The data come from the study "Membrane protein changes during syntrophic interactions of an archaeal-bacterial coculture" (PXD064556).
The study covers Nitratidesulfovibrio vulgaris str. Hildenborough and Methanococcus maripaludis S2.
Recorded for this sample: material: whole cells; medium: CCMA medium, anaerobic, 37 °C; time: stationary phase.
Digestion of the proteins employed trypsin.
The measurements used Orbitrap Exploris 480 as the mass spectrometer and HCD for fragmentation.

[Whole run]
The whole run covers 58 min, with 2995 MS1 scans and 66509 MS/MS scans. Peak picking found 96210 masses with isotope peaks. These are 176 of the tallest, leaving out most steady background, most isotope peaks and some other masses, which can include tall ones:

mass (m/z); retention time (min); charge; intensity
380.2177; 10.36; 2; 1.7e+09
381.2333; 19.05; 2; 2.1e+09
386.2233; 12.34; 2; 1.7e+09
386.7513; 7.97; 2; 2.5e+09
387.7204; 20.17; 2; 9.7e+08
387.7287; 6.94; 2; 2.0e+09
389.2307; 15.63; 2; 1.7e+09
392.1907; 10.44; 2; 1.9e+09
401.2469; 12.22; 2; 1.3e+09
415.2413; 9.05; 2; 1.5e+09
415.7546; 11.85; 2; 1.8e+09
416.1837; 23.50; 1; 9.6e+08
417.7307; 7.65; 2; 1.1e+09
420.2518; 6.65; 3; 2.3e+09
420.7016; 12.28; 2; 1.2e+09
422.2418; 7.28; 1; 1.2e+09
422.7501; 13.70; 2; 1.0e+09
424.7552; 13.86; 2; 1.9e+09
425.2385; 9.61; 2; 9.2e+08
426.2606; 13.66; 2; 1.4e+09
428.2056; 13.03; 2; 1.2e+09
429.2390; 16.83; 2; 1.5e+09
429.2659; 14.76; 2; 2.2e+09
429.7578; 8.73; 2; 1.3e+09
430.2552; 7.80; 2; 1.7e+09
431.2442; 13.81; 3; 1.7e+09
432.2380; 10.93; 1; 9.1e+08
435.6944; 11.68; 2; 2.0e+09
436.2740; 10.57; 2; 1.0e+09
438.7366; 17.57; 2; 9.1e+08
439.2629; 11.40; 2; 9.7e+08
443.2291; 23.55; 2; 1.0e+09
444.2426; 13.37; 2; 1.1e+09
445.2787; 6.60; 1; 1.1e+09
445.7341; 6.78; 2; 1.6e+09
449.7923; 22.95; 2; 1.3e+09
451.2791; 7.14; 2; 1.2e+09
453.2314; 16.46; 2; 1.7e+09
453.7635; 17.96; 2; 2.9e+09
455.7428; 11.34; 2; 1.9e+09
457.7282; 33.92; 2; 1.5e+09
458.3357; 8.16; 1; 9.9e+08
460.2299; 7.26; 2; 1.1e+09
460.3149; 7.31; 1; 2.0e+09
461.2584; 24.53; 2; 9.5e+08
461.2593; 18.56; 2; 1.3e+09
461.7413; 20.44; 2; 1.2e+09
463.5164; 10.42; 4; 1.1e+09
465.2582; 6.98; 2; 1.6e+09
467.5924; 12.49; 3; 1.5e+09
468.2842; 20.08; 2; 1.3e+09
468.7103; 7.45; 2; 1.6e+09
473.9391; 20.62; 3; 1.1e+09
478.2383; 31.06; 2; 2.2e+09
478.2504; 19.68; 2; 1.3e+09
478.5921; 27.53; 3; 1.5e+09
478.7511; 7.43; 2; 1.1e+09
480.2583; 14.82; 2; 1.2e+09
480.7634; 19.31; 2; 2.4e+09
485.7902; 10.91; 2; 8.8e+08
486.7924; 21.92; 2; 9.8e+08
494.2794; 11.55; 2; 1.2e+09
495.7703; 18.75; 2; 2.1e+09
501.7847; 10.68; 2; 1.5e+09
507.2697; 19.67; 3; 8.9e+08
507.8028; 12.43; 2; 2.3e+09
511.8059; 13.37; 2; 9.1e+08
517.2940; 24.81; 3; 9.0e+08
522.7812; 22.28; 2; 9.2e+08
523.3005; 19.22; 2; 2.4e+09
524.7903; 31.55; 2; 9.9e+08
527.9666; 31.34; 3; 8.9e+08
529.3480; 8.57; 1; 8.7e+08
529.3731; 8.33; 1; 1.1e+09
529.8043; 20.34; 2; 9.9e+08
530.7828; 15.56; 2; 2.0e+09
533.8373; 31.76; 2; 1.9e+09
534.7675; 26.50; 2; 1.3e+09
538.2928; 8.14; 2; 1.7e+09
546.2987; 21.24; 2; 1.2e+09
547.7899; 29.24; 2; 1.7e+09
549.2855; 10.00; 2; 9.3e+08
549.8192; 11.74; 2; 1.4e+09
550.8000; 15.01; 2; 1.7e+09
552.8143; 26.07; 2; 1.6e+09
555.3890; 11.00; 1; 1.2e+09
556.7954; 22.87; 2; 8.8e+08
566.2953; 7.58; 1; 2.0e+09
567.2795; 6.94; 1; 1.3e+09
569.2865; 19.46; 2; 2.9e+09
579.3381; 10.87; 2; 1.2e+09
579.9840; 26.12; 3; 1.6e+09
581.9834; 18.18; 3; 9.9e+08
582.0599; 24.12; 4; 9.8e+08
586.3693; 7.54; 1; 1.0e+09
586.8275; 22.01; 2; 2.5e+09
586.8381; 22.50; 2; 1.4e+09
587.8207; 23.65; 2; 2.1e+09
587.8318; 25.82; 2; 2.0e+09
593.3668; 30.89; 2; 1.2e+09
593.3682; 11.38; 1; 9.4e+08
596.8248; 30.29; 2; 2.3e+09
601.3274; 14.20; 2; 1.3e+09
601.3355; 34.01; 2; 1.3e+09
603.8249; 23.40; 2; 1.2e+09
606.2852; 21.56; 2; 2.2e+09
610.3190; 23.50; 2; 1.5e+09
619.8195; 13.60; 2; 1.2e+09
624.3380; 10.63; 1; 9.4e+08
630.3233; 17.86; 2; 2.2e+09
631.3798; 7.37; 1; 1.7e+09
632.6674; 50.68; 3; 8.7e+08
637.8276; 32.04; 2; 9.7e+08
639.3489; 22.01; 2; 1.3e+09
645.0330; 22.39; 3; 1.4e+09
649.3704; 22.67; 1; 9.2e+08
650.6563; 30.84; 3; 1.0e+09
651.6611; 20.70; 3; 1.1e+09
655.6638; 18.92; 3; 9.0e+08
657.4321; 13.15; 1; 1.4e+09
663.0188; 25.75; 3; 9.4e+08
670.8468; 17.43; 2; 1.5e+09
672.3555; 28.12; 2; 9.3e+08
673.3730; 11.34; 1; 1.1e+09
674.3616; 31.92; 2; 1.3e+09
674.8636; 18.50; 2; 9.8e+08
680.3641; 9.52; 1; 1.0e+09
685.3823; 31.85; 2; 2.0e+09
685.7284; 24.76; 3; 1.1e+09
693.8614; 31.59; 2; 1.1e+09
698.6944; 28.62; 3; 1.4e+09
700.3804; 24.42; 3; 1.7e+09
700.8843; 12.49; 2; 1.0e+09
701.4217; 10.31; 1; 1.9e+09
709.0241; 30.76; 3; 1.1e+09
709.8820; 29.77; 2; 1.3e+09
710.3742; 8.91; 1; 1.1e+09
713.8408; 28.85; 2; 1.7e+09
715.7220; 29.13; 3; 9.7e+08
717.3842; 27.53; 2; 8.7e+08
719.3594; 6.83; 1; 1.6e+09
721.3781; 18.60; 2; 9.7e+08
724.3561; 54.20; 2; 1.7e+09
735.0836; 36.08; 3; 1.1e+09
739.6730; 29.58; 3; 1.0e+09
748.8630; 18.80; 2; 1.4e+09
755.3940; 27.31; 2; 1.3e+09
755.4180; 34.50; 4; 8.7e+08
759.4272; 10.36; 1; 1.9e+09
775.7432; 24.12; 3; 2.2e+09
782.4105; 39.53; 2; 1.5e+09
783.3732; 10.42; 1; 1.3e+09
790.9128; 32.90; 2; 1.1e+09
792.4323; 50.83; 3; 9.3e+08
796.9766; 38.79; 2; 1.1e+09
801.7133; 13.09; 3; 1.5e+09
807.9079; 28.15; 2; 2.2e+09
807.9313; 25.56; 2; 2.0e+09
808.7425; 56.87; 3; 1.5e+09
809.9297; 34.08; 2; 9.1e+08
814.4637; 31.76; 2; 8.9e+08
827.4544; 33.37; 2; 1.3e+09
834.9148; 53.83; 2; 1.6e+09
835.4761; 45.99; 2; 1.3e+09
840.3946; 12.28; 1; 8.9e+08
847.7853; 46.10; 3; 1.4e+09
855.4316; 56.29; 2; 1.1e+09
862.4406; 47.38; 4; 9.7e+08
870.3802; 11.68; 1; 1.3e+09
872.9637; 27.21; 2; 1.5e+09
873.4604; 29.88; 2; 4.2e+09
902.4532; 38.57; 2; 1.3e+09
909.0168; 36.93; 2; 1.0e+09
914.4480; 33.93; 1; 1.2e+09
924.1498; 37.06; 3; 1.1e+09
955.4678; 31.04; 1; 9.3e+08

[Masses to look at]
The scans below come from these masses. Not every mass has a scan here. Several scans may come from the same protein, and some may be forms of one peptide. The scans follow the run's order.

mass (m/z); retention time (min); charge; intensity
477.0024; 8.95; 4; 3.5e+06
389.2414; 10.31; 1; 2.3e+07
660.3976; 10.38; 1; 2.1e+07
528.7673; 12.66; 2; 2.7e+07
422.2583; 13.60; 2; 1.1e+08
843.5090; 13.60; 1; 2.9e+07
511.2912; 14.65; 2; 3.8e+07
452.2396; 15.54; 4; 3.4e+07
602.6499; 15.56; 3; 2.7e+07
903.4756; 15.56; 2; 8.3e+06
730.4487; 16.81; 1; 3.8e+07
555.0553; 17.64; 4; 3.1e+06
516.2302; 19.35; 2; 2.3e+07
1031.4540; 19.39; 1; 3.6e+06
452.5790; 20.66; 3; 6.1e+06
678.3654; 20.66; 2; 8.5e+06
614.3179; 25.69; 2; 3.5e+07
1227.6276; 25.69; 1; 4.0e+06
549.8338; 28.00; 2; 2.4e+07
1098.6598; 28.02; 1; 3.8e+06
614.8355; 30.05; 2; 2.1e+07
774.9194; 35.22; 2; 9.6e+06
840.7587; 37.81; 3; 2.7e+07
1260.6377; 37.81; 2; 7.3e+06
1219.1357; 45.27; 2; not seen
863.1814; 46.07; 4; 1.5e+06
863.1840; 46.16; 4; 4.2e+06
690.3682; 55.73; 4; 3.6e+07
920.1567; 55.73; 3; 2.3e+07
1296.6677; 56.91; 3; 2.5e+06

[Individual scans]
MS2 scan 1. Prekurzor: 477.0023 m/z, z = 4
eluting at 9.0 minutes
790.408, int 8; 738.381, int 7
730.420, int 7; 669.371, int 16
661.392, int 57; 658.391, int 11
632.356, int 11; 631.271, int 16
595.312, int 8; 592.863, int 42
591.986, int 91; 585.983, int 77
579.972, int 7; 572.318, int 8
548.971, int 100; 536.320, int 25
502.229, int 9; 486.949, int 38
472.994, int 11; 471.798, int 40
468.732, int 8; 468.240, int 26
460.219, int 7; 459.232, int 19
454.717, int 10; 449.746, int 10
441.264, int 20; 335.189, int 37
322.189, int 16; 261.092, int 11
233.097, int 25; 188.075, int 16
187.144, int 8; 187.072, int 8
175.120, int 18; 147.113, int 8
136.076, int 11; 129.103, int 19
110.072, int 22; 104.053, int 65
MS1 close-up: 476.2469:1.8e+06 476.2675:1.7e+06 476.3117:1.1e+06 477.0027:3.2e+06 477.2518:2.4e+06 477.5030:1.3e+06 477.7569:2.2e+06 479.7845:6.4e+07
Shortlist:
- MEGEHHIEKRPSIVSR | confident, 99%
Source protein: DUF378 domain-containing protein (MMP0434, Q6M038, Methanococcus maripaludis)
Fragment matches: immonium M 104.053, immonium H 110.072, y1 175.120, internal EG 187.072, a2 233.097, b2 261.092, y11 3+ 441.264, y8 2+ 471.798, y12 3+ 486.949, y9 2+ 536.320, y14 3+ 548.971, y15 3+ 591.986, y10 2+ 592.863, y6 658.391, y11 2+ 661.392

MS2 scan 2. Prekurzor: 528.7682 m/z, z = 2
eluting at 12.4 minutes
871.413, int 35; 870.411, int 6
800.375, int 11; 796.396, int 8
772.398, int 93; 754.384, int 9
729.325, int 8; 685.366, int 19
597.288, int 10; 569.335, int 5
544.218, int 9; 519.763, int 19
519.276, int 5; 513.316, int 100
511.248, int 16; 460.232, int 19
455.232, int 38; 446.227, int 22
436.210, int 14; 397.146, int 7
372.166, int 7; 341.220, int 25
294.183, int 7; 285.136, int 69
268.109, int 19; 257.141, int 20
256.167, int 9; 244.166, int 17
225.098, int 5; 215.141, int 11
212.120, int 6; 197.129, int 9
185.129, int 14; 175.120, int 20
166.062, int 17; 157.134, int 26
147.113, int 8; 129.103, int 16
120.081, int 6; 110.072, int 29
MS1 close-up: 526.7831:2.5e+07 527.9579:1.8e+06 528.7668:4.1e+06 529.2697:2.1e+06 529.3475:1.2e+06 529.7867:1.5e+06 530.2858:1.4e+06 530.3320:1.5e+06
Shortlist:
- FHSGDPLQR | confident, 99%
Source protein: PBS lyase HEAT domain protein repeat-containing protein (DVU_2077, Q72AC0, Nitratidesulfovibrio vulgaris)
Fragment matches: immonium H 110.072, immonium F 120.081, y1 175.120, internal HS 225.098, a2 257.141, b2 285.136, b3 372.166, internal HSGD 397.146, y8-H2O 2+ 446.227, y8 2+ 455.232, y4 513.316, parent-H2O 2+ 519.763, b5 544.218, y6 685.366, y7-H2O 754.384, y7 772.398

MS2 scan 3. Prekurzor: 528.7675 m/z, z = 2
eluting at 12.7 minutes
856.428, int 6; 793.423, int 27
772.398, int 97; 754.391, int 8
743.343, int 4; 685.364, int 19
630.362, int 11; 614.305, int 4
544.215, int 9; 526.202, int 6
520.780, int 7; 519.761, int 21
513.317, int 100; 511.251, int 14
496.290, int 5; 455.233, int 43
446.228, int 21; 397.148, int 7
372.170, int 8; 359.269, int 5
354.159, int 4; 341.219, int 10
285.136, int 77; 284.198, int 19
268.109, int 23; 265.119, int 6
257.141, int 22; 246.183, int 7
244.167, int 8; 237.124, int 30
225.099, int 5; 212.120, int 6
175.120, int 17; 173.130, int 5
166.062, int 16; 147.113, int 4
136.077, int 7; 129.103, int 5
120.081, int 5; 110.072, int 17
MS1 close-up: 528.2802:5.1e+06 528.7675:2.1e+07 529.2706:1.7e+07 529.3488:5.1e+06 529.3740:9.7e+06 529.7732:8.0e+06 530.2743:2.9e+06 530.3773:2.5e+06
Same precursor as scan 2 and at about the same time. Recurring here: that scan's b2, b3, b5, y1, y4, y6, y7 and y8 2+.
Shortlist:
- FHSGDPLQR | confident, 99%
Source protein: PBS lyase HEAT domain protein repeat-containing protein (DVU_2077, Q72AC0, Nitratidesulfovibrio vulgaris)
Fragment matches: immonium H 110.072, immonium F 120.081, y1 175.120, internal HS 225.099, a2 257.141, b2 285.136, b3-H2O 354.159, b3 372.170, internal HSGD 397.148, y8-H2O 2+ 446.228, y8 2+ 455.233, y4-NH3 496.290, y4 513.317, parent-H2O 2+ 519.761, b5-H2O 526.202, b5 544.215, y6 685.364, y7-H2O 754.391, y7 772.398

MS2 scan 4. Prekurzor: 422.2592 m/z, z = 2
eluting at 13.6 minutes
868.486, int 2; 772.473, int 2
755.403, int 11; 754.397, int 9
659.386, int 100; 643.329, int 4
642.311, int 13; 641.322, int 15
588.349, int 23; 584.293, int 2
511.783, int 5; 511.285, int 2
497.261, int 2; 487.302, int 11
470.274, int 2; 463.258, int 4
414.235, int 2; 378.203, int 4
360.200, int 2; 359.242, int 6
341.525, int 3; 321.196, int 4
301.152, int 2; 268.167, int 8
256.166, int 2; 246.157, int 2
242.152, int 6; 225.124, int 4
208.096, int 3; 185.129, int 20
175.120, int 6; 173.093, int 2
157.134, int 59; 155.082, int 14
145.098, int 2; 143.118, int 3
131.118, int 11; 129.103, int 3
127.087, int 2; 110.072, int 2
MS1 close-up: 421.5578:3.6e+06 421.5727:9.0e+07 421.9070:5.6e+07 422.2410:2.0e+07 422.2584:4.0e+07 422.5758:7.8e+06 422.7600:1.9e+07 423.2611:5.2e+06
Shortlist:
- AIATQLAR | confident, 99%
Source protein: PBS lyase HEAT domain protein repeat-containing protein (DVU_2077, Q72AC0, Nitratidesulfovibrio vulgaris)
Fragment matches: internal AT-CO 145.098, internal AT-H2O 155.082, a2 157.134, internal AT 173.093, y1 175.120, b2 185.129, y2 246.157, b3 256.166, internal ATQ 301.152, y3 359.242, internal IATQ 414.235, y4-NH3 470.274, y4 487.302, y5 588.349, y6 659.386, y7 772.473
Further peaks fit a co-eluting peptide: LQPGIIGSHANR/3 at m/z 421.57, with b2 242.152, y3 360.200, y4 497.261, y5 584.293, y7 754.397

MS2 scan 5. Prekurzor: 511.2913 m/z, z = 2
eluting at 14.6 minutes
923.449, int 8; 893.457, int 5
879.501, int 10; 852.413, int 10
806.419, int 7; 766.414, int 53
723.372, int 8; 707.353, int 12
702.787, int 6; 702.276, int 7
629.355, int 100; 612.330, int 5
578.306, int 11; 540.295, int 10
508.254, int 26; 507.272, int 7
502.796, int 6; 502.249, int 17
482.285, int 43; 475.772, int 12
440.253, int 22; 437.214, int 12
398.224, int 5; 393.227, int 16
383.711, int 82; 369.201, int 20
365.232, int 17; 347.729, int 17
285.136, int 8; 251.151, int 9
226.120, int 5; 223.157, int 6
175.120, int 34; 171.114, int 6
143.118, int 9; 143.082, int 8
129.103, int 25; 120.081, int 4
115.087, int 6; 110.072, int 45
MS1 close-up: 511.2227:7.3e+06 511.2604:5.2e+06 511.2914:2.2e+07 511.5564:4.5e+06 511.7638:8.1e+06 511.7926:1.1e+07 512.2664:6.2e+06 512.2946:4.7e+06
Shortlist:
- AALHFLGHR | confident, 99%
Source protein: PBS lyase HEAT domain protein repeat-containing protein (DVU_2077, Q72AC0, Nitratidesulfovibrio vulgaris)
Fragment matches: immonium H 110.072, a2 115.087, immonium F 120.081, b2 143.082, internal LG-CO 143.118, internal LG 171.114, y1 175.120, internal LH-CO 223.157, internal LH 251.151, internal HF 285.136, a4 365.232, y3 369.201, y6 2+ 383.711, b4 393.227, y7 2+ 440.253, y8 2+ 475.772, y4 482.285, b5 540.295, y5-NH3 612.330, y5 629.355, y6 766.414, y7 879.501

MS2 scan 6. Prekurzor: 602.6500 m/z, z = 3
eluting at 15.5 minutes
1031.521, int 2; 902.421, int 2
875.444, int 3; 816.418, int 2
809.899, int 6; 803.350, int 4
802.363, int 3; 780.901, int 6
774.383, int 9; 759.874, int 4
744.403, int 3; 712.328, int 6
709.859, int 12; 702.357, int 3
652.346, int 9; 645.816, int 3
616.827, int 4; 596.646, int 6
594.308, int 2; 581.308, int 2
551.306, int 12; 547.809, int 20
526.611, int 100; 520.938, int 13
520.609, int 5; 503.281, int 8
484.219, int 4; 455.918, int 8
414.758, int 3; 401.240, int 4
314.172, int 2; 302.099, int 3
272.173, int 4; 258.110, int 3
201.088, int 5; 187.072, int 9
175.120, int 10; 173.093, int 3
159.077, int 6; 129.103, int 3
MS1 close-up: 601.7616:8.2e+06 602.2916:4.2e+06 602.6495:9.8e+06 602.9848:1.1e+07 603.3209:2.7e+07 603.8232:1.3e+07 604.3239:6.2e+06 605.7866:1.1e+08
Shortlist:
- LDPDRDHERLEAAIR | probable, 90%
Source protein: PBS lyase HEAT domain protein repeat-containing protein (DVU_2077, Q72AC0, Nitratidesulfovibrio vulgaris)
Fragment matches: y1 175.120, y7 2+ 414.758, y13 3+ 526.611, y9 2+ 547.809, parent-H2O 3+ 596.646, b6 712.328, b13 2+ 759.874, y13-NH3 2+ 780.901, b14 2+ 816.418

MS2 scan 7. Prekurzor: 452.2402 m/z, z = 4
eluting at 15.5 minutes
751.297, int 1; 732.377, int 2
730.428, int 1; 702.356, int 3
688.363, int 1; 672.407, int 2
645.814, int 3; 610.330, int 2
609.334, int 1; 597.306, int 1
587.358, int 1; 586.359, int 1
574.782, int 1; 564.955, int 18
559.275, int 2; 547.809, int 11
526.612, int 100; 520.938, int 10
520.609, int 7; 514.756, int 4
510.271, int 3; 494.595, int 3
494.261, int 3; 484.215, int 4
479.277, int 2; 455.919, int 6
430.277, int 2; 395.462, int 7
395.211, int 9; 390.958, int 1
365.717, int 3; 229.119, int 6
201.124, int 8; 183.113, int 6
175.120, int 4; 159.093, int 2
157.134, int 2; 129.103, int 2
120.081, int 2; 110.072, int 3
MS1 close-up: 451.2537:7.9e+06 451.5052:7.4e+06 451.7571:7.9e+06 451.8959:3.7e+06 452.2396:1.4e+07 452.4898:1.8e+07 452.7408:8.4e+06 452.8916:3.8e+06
The same neutral mass as scan 6, in a different charge state and at about the same time. Shared peaks include that scan's y1, y9 2+ and y13 3+.
Shortlist:
- LDPDRDHERLEAAIR | confident, 99%
Source protein: PBS lyase HEAT domain protein repeat-containing protein (DVU_2077, Q72AC0, Nitratidesulfovibrio vulgaris)
Fragment matches: immonium H 110.072, y1 175.120, a2 201.124, b2 229.119, y13 4+ 395.211, y13 4+ isotope 395.462, y4 430.277, y11 3+ 455.919, y8 2+ 479.277, internal DPDR 484.215, y12 3+ 494.261, y12 3+ isotope 494.595, y13 3+ 526.612, y9 2+ 547.809, y14 3+ 564.955, b5 597.306, y6 672.407, y12-NH3 2+ 732.377

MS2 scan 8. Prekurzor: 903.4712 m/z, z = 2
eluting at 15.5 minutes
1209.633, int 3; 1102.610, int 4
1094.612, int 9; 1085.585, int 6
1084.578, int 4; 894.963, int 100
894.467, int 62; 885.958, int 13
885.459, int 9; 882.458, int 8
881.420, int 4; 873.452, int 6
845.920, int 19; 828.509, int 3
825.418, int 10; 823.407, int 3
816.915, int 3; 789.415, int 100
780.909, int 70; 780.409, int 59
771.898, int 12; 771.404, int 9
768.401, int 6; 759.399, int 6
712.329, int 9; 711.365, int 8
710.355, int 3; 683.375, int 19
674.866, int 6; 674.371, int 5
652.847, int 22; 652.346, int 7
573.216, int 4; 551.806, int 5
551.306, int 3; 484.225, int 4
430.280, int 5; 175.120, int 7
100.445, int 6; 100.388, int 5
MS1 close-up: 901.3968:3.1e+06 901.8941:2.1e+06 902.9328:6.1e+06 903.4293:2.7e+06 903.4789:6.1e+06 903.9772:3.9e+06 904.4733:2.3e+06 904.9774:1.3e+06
Shortlist:
- LDPDRDHERLEAAIR | confident, 99%
Source protein: PBS lyase HEAT domain protein repeat-containing protein (DVU_2077, Q72AC0, Nitratidesulfovibrio vulgaris)
Fragment matches: y1 175.120, y4 430.280, y11-H2O 2+ 674.371, y11-NH3 2+ 674.866, y11 2+ 683.375, b6 712.329, y13-H2O 2+ 780.409, y13-NH3 2+ 780.909, y13 2+ 789.415, y7 828.509, parent-H2O 2+ 894.467, parent-NH3 2+ 894.963, y9 1094.612, y10 1209.633

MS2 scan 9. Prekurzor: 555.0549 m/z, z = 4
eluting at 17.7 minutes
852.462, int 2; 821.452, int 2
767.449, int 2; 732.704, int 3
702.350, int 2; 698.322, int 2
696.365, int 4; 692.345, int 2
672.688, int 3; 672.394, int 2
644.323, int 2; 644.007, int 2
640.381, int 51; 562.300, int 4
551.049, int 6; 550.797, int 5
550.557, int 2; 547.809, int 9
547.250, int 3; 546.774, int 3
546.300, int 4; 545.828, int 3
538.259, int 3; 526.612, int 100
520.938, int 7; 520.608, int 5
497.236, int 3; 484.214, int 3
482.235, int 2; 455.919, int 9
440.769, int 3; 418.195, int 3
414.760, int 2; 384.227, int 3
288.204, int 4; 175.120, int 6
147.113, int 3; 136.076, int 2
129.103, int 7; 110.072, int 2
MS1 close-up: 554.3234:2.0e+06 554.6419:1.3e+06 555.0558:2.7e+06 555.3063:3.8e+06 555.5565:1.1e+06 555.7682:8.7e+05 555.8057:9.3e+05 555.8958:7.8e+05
Against scan 7, this peptide measures about 411.26 Da heavier. Shared peaks include scan 7's y1, y9 2+, y11 3+ and y13 3+. Shifted by that mass: scan 7's b2 to 640.381 (b6 here).
Shortlist:
- LAARLDPDRDHERLEAAIR | probable, 90%
Source protein: PBS lyase HEAT domain protein repeat-containing protein (DVU_2077, Q72AC0, Nitratidesulfovibrio vulgaris)
Fragment matches: immonium H 110.072, y1 175.120, y2 288.204, y7 2+ 414.760, y11 3+ 455.919, internal DPDR 484.214, y13 3+ 526.612, y9 2+ 547.809, parent-H2O 4+ 550.557, parent-NH3 4+ 550.797, parent-NH3 4+ isotope 551.049, b10 2+ 562.300, b6 640.381, b17 3+ 644.007, b8 852.462

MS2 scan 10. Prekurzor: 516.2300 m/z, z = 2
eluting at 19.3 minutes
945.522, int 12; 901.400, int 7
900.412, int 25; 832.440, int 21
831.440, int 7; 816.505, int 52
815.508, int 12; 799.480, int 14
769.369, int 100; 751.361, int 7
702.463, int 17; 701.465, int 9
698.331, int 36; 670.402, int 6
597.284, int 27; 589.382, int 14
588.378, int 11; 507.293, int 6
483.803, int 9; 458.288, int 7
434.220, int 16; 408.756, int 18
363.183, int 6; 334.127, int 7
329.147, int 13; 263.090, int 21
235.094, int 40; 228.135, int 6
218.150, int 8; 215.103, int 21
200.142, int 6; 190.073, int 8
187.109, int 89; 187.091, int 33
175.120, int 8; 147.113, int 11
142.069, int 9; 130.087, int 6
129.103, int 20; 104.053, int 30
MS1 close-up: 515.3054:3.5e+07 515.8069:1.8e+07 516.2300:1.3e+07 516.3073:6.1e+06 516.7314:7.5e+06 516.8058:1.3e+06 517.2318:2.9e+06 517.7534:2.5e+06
Shortlist:
- MMATYAMGR | confident, 99%
Source protein: PBS lyase HEAT domain protein repeat-containing protein (DVU_2077, Q72AC0, Nitratidesulfovibrio vulgaris)
Fragment matches: immonium M 104.053, y1 175.120, a2 235.094, b2 263.090, b3 334.127, y3 363.183, y4 434.220, y5 597.284, y6 698.331, y7-H2O 751.361, y7 769.369, y8 900.412

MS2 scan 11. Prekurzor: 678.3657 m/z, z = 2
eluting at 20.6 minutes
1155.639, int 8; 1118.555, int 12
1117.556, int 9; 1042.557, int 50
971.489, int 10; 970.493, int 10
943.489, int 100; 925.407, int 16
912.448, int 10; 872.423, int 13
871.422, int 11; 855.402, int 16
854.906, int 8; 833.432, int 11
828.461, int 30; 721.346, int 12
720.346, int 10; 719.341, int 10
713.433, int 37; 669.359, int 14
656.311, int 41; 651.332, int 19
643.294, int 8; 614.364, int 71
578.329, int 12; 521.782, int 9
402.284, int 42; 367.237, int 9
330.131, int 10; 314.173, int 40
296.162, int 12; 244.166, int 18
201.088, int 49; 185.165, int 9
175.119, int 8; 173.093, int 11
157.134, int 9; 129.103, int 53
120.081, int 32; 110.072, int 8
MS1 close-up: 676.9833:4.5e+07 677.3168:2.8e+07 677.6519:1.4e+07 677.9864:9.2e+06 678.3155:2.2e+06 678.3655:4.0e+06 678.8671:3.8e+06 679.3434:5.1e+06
Shortlist:
- EALVDDVPDVRK | confident, 99%
Source protein: PBS lyase HEAT domain protein repeat-containing protein (DVU_2077, Q72AC0, Nitratidesulfovibrio vulgaris)
Fragment matches: y1-H2O 129.103, a2 173.093, b2 201.088, b3-H2O 296.162, b3 314.173, internal VDD 330.131, y3 402.284, y9 2+ 521.782, y10 2+ 578.329, y5 614.364, b6 643.294, parent-H2O 2+ 669.359, y6 713.433, y7 828.461, y8 943.489, y9 1042.557, y10 1155.639

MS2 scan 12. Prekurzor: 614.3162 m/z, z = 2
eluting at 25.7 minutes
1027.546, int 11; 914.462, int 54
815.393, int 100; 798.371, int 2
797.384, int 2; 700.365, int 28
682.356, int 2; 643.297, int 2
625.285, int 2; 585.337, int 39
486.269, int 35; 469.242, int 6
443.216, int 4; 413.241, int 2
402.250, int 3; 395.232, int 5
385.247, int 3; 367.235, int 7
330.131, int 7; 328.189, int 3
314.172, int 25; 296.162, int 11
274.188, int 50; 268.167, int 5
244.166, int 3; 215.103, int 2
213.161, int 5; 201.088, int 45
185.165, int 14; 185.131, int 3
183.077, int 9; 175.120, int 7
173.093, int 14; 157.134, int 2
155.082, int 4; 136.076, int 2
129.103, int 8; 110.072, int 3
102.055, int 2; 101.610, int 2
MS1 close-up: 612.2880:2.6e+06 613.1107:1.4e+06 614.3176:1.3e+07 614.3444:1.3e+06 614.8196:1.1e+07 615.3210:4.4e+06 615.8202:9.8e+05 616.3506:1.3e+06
Compared with scan 11, the neutral mass is about 128.10 Da lighter. The peaks in common include scan 11's b2, b3 and b6. Shifted by that mass: scan 11's y3 to 274.188 (y2 here), y5 to 486.269 (y4 here), y6 to 585.337 (y5 here), y7 to 700.365 (y6 here), y8 to 815.393 (y7 here).
Shortlist:
- EALVDDVPDVR | confident, 99%
Source protein: PBS lyase HEAT domain protein repeat-containing protein (DVU_2077, Q72AC0, Nitratidesulfovibrio vulgaris)
Fragment matches: a1 102.055, internal AL-CO 157.134, a2 173.093, y1 175.120, b2-H2O 183.077, internal AL 185.131, internal LV-CO 185.165, b2 201.088, internal LV 213.161, internal VD 215.103, y2 274.188, b3-H2O 296.162, b3 314.172, internal LVD 328.189, internal VDD 330.131, a4 385.247, b4-H2O 395.232, b4 413.241, internal LVDD 443.216, y4-NH3 469.242, y4 486.269, y5 585.337, b6-H2O 625.285, b6 643.297, y6-H2O 682.356, y6 700.365, y7-H2O 797.384, y7-NH3 798.371, y7 815.393, y8 914.462, y9 1027.546

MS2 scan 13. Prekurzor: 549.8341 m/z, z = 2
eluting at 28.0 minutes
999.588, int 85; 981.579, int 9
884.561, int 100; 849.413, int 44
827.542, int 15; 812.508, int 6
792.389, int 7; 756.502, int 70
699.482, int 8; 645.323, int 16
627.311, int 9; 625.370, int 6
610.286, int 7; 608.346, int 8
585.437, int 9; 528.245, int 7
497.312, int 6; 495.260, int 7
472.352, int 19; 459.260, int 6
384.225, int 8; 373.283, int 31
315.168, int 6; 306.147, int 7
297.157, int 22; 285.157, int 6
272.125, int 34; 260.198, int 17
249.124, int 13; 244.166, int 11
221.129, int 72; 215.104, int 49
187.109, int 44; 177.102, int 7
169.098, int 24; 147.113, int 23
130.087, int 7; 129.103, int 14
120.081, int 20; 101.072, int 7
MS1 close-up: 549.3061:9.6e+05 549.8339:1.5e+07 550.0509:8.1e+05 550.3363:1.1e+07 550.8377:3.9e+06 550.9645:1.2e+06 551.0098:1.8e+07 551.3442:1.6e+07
Shortlist:
- VDGAGNLVLLK | confident, 99%
Source protein: PBS lyase HEAT domain protein repeat-containing protein (DVU_2077, Q72AC0, Nitratidesulfovibrio vulgaris)
Fragment matches: y1-H2O 129.103, y1-NH3 130.087, y1 147.113, a2 187.109, b2 215.104, y2 260.198, b3 272.125, internal GNL 285.157, y3 373.283, internal GNLV 384.225, y4 472.352, y5 585.437, b7-NH3 610.286, b7 627.311, y6 699.482, y7 756.502, y8 827.542, y9 884.561, y10-H2O 981.579, y10 999.588

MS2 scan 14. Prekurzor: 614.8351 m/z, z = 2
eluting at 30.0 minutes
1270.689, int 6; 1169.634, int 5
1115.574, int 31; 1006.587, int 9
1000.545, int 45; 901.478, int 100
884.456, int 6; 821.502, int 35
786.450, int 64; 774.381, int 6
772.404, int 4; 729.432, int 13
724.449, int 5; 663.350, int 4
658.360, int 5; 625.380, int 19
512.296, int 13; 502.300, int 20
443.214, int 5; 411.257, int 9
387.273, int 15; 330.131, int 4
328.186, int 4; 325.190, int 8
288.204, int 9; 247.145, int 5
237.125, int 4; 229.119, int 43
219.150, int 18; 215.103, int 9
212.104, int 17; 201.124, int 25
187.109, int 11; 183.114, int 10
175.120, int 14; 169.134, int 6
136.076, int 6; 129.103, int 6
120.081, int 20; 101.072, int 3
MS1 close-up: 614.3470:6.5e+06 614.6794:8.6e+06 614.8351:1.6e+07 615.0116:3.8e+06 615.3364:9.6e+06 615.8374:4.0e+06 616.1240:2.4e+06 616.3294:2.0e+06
Shortlist:
- LDVDGNLDVLR | confident, 99%
Source protein: PBS lyase HEAT domain protein repeat-containing protein (DVU_2077, Q72AC0, Nitratidesulfovibrio vulgaris)
Fragment matches: y1 175.120, internal DV-CO 187.109, a2 201.124, internal DV 215.103, b2 229.119, y2 288.204, b3 328.186, internal DVD 330.131, y3 387.273, b4 443.214, y4 502.300, y6 729.432, y7 786.450, y8-NH3 884.456, y8 901.478, y9 1000.545, y10 1115.574
Further peaks fit a co-eluting peptide: FVPNITYGQPVISHLR/3 at m/z 614.34, with b2 247.145, y4 512.296, y5 625.380, y6 724.449, y7 821.502, y9 1006.587, y11 1270.689

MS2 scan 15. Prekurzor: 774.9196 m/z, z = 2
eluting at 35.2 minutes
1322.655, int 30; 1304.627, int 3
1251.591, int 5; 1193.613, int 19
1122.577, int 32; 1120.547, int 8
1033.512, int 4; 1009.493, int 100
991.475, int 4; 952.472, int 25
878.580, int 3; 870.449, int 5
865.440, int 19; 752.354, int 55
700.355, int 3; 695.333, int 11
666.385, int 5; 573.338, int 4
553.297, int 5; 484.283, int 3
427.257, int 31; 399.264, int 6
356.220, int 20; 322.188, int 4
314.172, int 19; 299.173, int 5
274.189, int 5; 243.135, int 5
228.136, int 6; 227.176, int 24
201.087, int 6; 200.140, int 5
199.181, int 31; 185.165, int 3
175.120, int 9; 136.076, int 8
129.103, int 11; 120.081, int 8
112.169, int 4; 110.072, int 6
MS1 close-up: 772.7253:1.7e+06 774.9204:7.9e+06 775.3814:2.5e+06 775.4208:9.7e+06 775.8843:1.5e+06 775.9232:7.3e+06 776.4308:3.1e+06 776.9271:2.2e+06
Shortlist:
- IIEALGSIGGNMAFR | confident, 99%
Source protein: PBS lyase HEAT domain protein repeat-containing protein (DVU_2077, Q72AC0, Nitratidesulfovibrio vulgaris)
Fragment matches: immonium F 120.081, y1 175.120, a2 199.181, internal EA 201.087, b2 227.176, internal IGG 228.136, internal IE 243.135, internal IEA 314.172, y2 322.188, b3 356.220, a4 399.264, b4 427.257, b7-H2O 666.385, y6 695.333, y7 752.354, y8 865.440, y9 952.472, y10-H2O 991.475, y10 1009.493, y11 1122.577, y12 1193.613, y13 1322.655

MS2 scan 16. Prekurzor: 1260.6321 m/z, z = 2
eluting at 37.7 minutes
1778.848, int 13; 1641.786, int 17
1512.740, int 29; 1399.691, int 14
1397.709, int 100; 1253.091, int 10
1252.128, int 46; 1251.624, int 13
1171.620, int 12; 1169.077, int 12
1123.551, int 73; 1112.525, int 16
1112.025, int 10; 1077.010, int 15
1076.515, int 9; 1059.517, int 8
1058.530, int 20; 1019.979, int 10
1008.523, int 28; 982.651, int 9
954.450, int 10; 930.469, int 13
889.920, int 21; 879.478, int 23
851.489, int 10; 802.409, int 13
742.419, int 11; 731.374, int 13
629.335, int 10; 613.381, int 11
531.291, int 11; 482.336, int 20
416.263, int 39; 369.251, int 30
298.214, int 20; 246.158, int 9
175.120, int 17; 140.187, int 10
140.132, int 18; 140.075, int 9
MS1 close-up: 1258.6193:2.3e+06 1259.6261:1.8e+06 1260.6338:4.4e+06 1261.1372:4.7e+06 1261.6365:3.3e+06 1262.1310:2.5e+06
Shortlist:
- ALLALMEHEDPEIQQAAEDAVAR | confident, 99%
Source protein: PBS lyase HEAT domain protein repeat-containing protein (DVU_2077, Q72AC0, Nitratidesulfovibrio vulgaris)
Fragment matches: y1 175.120, y2 246.158, b3 298.214, b4 369.251, y4 416.263, b5 482.336, y5 531.291, b6 613.381, y7 731.374, b7 742.419, y8 802.409, a8 851.489, b8 879.478, y16 2+ 889.920, y9 930.469, y17 2+ 954.450, b9 1008.523, y10 1058.530, y19 2+ 1076.515, y19 2+ isotope 1077.010, y20 2+ 1112.025, y20 2+ isotope 1112.525, b10 1123.551, y11 1171.620, parent-H2O 2+ 1251.624, parent-NH3 2+ 1252.128, y13 1397.709, y14 1512.740, y15 1641.786, y16 1778.848

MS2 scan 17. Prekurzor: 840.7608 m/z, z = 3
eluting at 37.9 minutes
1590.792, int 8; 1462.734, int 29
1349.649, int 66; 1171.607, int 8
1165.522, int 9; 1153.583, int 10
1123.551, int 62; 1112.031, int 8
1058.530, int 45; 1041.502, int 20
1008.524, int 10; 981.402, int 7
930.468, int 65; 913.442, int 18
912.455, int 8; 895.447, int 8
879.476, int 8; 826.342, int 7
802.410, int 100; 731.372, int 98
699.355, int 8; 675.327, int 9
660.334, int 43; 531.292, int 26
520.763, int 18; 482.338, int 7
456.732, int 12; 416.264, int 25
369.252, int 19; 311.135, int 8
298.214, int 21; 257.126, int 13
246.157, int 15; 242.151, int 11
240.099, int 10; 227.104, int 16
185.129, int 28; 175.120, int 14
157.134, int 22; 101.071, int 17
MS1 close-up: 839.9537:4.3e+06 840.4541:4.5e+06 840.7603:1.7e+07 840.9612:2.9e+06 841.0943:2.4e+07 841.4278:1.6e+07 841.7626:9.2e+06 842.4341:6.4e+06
Same neutral mass as scan 16, in a different charge state and at about the same time. Recurring here: that scan's y4, y5, y7, y8, y9, y10, y11 and y20 2+.
Shortlist:
- ALLALMEHEDPEIQQAAEDAVAR | confident, 99%
Source protein: PBS lyase HEAT domain protein repeat-containing protein (DVU_2077, Q72AC0, Nitratidesulfovibrio vulgaris)
Fragment matches: immonium Q 101.071, a2 157.134, y1 175.120, b2 185.129, internal PE 227.104, internal IQ 242.151, y2 246.157, internal QQ 257.126, b3 298.214, b4 369.252, y4 416.264, y9-H2O 2+ 456.732, b5 482.338, y10-H2O 2+ 520.763, y5 531.292, y6 660.334, b12 2+ 675.327, y13 2+ 699.355, y7 731.372, y8 802.410, b8 879.476, b16 2+ 895.447, y9-H2O 912.455, y9-NH3 913.442, y9 930.468, b9 1008.524, y10-NH3 1041.502, y10 1058.530, y20 2+ 1112.031, b10 1123.551, y11 1171.607, b12 1349.649, b13 1462.734, b14 1590.792

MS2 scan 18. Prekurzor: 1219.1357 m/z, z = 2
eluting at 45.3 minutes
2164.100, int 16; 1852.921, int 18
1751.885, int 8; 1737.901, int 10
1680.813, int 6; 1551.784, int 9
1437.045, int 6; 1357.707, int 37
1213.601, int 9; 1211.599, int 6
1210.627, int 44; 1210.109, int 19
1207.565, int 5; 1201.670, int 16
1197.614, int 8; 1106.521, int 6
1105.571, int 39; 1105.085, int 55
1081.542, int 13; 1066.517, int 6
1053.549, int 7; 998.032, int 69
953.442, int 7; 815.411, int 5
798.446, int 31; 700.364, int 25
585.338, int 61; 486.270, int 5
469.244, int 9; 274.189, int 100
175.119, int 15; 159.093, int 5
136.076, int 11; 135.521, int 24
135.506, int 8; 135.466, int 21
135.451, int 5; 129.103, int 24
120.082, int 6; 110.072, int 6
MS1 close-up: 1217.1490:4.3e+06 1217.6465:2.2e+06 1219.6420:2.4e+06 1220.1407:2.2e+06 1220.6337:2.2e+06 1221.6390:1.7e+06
Relative to scan 12, the neutral mass is about 1209.64 Da heavier. Shared peaks include scan 12's y1, y2, y4, y5 and y6. Moved by the same mass: that scan's b6 to 1852.921 (b17 here).
Shortlist:
- LDVDGNLDVLREALVDDVPDVR | probable, 90%
Source protein: PBS lyase HEAT domain protein repeat-containing protein (DVU_2077, Q72AC0, Nitratidesulfovibrio vulgaris)
Fragment matches: y1 175.119, y2 274.189, y4-NH3 469.244, y4 486.270, y5 585.338, y6 700.364, y14 2+ 798.446, y18 2+ 998.032, y10-NH3 1081.542, y20 2+ 1105.085, parent-H2O 2+ 1210.109, b11 1210.627, b16 1737.901, b17 1852.921, b20 2164.100

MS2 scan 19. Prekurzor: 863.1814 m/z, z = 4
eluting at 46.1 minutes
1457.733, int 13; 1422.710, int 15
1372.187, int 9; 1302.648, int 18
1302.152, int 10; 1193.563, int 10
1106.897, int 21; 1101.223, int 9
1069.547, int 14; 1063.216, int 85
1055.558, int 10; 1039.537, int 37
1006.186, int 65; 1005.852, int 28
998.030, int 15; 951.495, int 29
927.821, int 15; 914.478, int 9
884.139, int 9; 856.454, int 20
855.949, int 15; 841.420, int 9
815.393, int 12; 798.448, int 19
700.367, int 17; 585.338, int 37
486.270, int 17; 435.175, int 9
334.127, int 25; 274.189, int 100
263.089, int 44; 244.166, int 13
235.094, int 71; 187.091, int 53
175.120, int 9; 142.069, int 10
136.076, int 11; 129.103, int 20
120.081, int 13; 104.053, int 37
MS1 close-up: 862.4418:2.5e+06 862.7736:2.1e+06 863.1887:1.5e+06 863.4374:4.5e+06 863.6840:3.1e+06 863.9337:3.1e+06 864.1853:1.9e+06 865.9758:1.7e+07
Against scan 18, this peptide measures about 1012.44 Da heavier. The peaks in common include that scan's y1, y2, y4, y5, y6, y14 2+ and y18 2+.
Shortlist:
- MMATYAMGRLDVDGNLDVLREALVDDVPDVR | confident, 99%
Source protein: PBS lyase HEAT domain protein repeat-containing protein (DVU_2077, Q72AC0, Nitratidesulfovibrio vulgaris)
Fragment matches: immonium M 104.053, immonium Y 136.076, y1 175.120, a2 235.094, b2 263.089, y2 274.189, b3 334.127, b4 435.175, y4 486.270, y5 585.338, y6 700.367, y14 2+ 798.448, y7 815.393, y15 2+ 855.949, y15 2+ isotope 856.454, y24 3+ 884.139, y25 3+ 927.821, y26 3+ 951.495, y18 2+ 998.030, y27 3+ 1005.852, y27 3+ isotope 1006.186, y28 3+ 1039.537, y19 2+ 1055.558, y29 3+ 1063.216, y30 3+ 1106.897

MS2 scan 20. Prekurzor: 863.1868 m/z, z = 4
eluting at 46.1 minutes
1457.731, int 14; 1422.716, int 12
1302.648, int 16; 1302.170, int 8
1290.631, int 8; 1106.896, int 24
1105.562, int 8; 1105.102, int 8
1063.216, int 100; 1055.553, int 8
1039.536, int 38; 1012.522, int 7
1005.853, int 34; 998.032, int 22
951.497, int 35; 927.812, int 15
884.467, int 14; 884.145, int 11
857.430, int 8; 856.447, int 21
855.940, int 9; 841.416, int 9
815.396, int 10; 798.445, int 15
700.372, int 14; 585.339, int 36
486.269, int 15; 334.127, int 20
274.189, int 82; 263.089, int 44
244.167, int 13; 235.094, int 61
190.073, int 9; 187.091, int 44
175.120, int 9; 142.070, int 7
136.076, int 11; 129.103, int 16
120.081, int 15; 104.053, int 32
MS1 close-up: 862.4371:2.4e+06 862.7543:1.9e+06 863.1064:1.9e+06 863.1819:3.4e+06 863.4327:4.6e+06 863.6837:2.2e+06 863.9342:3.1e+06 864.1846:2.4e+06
The same precursor as scan 19 and at about the same time. Shared peaks include scan 19's y19 2+, y24 3+, y25 3+, y26 3+, y27 3+, y28 3+, y29 3+ and y30 3+.
Shortlist:
- MMATYAMGRLDVDGNLDVLREALVDDVPDVR | confident, 99%
Source protein: PBS lyase HEAT domain protein repeat-containing protein (DVU_2077, Q72AC0, Nitratidesulfovibrio vulgaris)
Fragment matches: immonium M 104.053, immonium Y 136.076, y1 175.120, a2 235.094, b2 263.089, y2 274.189, b3 334.127, y4 486.269, y5 585.339, y6 700.372, y14 2+ 798.445, y7 815.396, y24 3+ 884.145, y25 3+ 927.812, y26 3+ 951.497, y18 2+ 998.032, y27 3+ 1005.853, y28 3+ 1039.536, y19 2+ 1055.553, y29 3+ 1063.216, y20 2+ 1105.102, y30 3+ 1106.896

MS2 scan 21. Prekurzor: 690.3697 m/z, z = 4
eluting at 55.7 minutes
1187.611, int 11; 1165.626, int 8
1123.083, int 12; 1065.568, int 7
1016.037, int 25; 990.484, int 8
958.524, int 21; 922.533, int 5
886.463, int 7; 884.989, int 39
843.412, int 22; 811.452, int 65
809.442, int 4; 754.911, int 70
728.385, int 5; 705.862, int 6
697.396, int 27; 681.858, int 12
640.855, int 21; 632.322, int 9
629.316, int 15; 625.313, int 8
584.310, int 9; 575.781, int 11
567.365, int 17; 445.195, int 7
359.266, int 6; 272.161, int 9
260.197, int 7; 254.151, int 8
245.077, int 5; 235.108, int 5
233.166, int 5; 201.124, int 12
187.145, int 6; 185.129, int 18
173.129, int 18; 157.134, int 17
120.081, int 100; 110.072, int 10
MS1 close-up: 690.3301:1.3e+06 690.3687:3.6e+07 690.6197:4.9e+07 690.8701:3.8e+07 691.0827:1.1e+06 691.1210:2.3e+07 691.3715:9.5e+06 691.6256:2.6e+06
Shortlist:
- IASLEDVDFFLDLLERAEDAHVIK | confident, 99%
Source protein: PBS lyase HEAT domain protein repeat-containing protein (DVU_2077, Q72AC0, Nitratidesulfovibrio vulgaris)
Fragment matches: immonium H 110.072, immonium F 120.081, a2 157.134, internal SL-CO 173.129, b2 185.129, internal SL 201.124, internal ED 245.077, b3-H2O 254.151, y2 260.197, b3 272.161, y3 359.266, internal SLED 445.195, y5 567.365, y10 2+ 584.310, b6 629.316, y11 2+ 640.855, y12 2+ 697.396, b7 728.385, y13 2+ 754.911, y14 2+ 811.452, b8 843.412, y15 2+ 884.989, y16 2+ 958.524, b9 990.484, y17 2+ 1016.037, y18 2+ 1065.568, y19 2+ 1123.083, y20 2+ 1187.611

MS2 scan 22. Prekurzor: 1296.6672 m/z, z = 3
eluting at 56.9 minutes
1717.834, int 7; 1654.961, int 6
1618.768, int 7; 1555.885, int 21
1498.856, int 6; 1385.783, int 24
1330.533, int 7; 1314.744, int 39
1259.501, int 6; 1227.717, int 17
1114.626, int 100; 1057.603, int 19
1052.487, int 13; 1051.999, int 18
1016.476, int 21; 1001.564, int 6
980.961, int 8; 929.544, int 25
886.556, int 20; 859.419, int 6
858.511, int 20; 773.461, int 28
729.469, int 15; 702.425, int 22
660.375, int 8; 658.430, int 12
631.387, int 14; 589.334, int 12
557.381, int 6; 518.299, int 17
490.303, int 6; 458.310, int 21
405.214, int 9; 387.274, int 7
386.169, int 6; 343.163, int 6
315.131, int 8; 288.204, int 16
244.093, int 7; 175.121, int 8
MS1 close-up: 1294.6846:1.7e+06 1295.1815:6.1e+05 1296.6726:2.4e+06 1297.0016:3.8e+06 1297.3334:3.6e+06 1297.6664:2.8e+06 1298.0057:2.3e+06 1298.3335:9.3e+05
Shortlist:
- LGAYLLAALDDEDEEVQDAAMVGLASLGQAEATVAVLR | confident, 99%
Source protein: PBS lyase HEAT domain protein repeat-containing protein (DVU_2077, Q72AC0, Nitratidesulfovibrio vulgaris)
Fragment matches: y1 175.121, internal QD 244.093, y2 288.204, internal QDA 315.131, internal VQD 343.163, internal QDAA 386.169, y3 387.274, b4 405.214, y4 458.310, a5 490.303, b5 518.299, y5 557.381, b6 631.387, y6 658.430, b7 702.425, y7 729.469, b8 773.461, y8 858.511, b9 886.556, y9 929.544, b10 1001.564, y10 1057.603, y11 1114.626, y12 1227.717, y13 1314.744, y14 1385.783, y15 1498.856, y16 1555.885, b15 1618.768, y17 1654.961, b16 1717.834

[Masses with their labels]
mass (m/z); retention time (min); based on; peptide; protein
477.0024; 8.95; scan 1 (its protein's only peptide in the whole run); MEGEHHIEKRPSIVSR; DUF378 domain-containing protein (Q6M038) (rests on one peptide)
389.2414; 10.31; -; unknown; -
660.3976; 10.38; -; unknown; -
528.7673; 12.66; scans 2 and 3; FHSGDPLQR; PBS lyase HEAT domain protein repeat-containing protein (Q72AC0)
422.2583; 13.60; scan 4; AIATQLAR; PBS lyase HEAT domain protein repeat-containing protein (Q72AC0)
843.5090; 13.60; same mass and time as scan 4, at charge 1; AIATQLAR; PBS lyase HEAT domain protein repeat-containing protein (Q72AC0)
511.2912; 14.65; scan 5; AALHFLGHR; PBS lyase HEAT domain protein repeat-containing protein (Q72AC0)
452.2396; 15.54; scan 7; LDPDRDHERLEAAIR; PBS lyase HEAT domain protein repeat-containing protein (Q72AC0)
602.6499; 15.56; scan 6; LDPDRDHERLEAAIR; PBS lyase HEAT domain protein repeat-containing protein (Q72AC0)
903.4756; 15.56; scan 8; LDPDRDHERLEAAIR; PBS lyase HEAT domain protein repeat-containing protein (Q72AC0)
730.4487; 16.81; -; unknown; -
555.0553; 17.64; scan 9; LAARLDPDRDHERLEAAIR; PBS lyase HEAT domain protein repeat-containing protein (Q72AC0)
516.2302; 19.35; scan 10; MMATYAMGR; PBS lyase HEAT domain protein repeat-containing protein (Q72AC0)
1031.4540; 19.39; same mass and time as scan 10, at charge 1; MMATYAMGR; PBS lyase HEAT domain protein repeat-containing protein (Q72AC0)
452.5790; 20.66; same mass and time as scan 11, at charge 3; EALVDDVPDVRK; PBS lyase HEAT domain protein repeat-containing protein (Q72AC0)
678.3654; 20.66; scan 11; EALVDDVPDVRK; PBS lyase HEAT domain protein repeat-containing protein (Q72AC0)
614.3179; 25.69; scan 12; EALVDDVPDVR; PBS lyase HEAT domain protein repeat-containing protein (Q72AC0)
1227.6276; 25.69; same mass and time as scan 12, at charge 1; EALVDDVPDVR; PBS lyase HEAT domain protein repeat-containing protein (Q72AC0)
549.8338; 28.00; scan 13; VDGAGNLVLLK; PBS lyase HEAT domain protein repeat-containing protein (Q72AC0)
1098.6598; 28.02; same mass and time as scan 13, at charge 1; VDGAGNLVLLK; PBS lyase HEAT domain protein repeat-containing protein (Q72AC0)
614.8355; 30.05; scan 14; LDVDGNLDVLR; PBS lyase HEAT domain protein repeat-containing protein (Q72AC0)
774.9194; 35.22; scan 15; IIEALGSIGGNMAFR; PBS lyase HEAT domain protein repeat-containing protein (Q72AC0)
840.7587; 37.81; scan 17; ALLALMEHEDPEIQQAAEDAVAR; PBS lyase HEAT domain protein repeat-containing protein (Q72AC0)
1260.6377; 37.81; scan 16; ALLALMEHEDPEIQQAAEDAVAR; PBS lyase HEAT domain protein repeat-containing protein (Q72AC0)
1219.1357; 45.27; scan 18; LDVDGNLDVLREALVDDVPDVR; PBS lyase HEAT domain protein repeat-containing protein (Q72AC0)
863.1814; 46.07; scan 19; MMATYAMGRLDVDGNLDVLREALVDDVPDVR; PBS lyase HEAT domain protein repeat-containing protein (Q72AC0)
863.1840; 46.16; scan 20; MMATYAMGRLDVDGNLDVLREALVDDVPDVR; PBS lyase HEAT domain protein repeat-containing protein (Q72AC0)
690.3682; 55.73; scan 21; IASLEDVDFFLDLLERAEDAHVIK; PBS lyase HEAT domain protein repeat-containing protein (Q72AC0)
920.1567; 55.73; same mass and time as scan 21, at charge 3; IASLEDVDFFLDLLERAEDAHVIK; PBS lyase HEAT domain protein repeat-containing protein (Q72AC0)
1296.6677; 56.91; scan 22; LGAYLLAALDDEDEEVQDAAMVGLASLGQAEATVAVLR; PBS lyase HEAT domain protein repeat-containing protein (Q72AC0)

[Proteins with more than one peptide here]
- Scans 2, 3, 4, 5, 6, 7, 8, 9, 10, 11, 12, 13, 14, 15, 16, 17, 18, 19, 20, 21 and 22: 16 peptides of PBS lyase HEAT domain protein repeat-containing protein (DVU_2077, Q72AC0, Nitratidesulfovibrio vulgaris). These scans cover residues 262-318, 374-414, 459-499 and 585-633 of its 642 residues.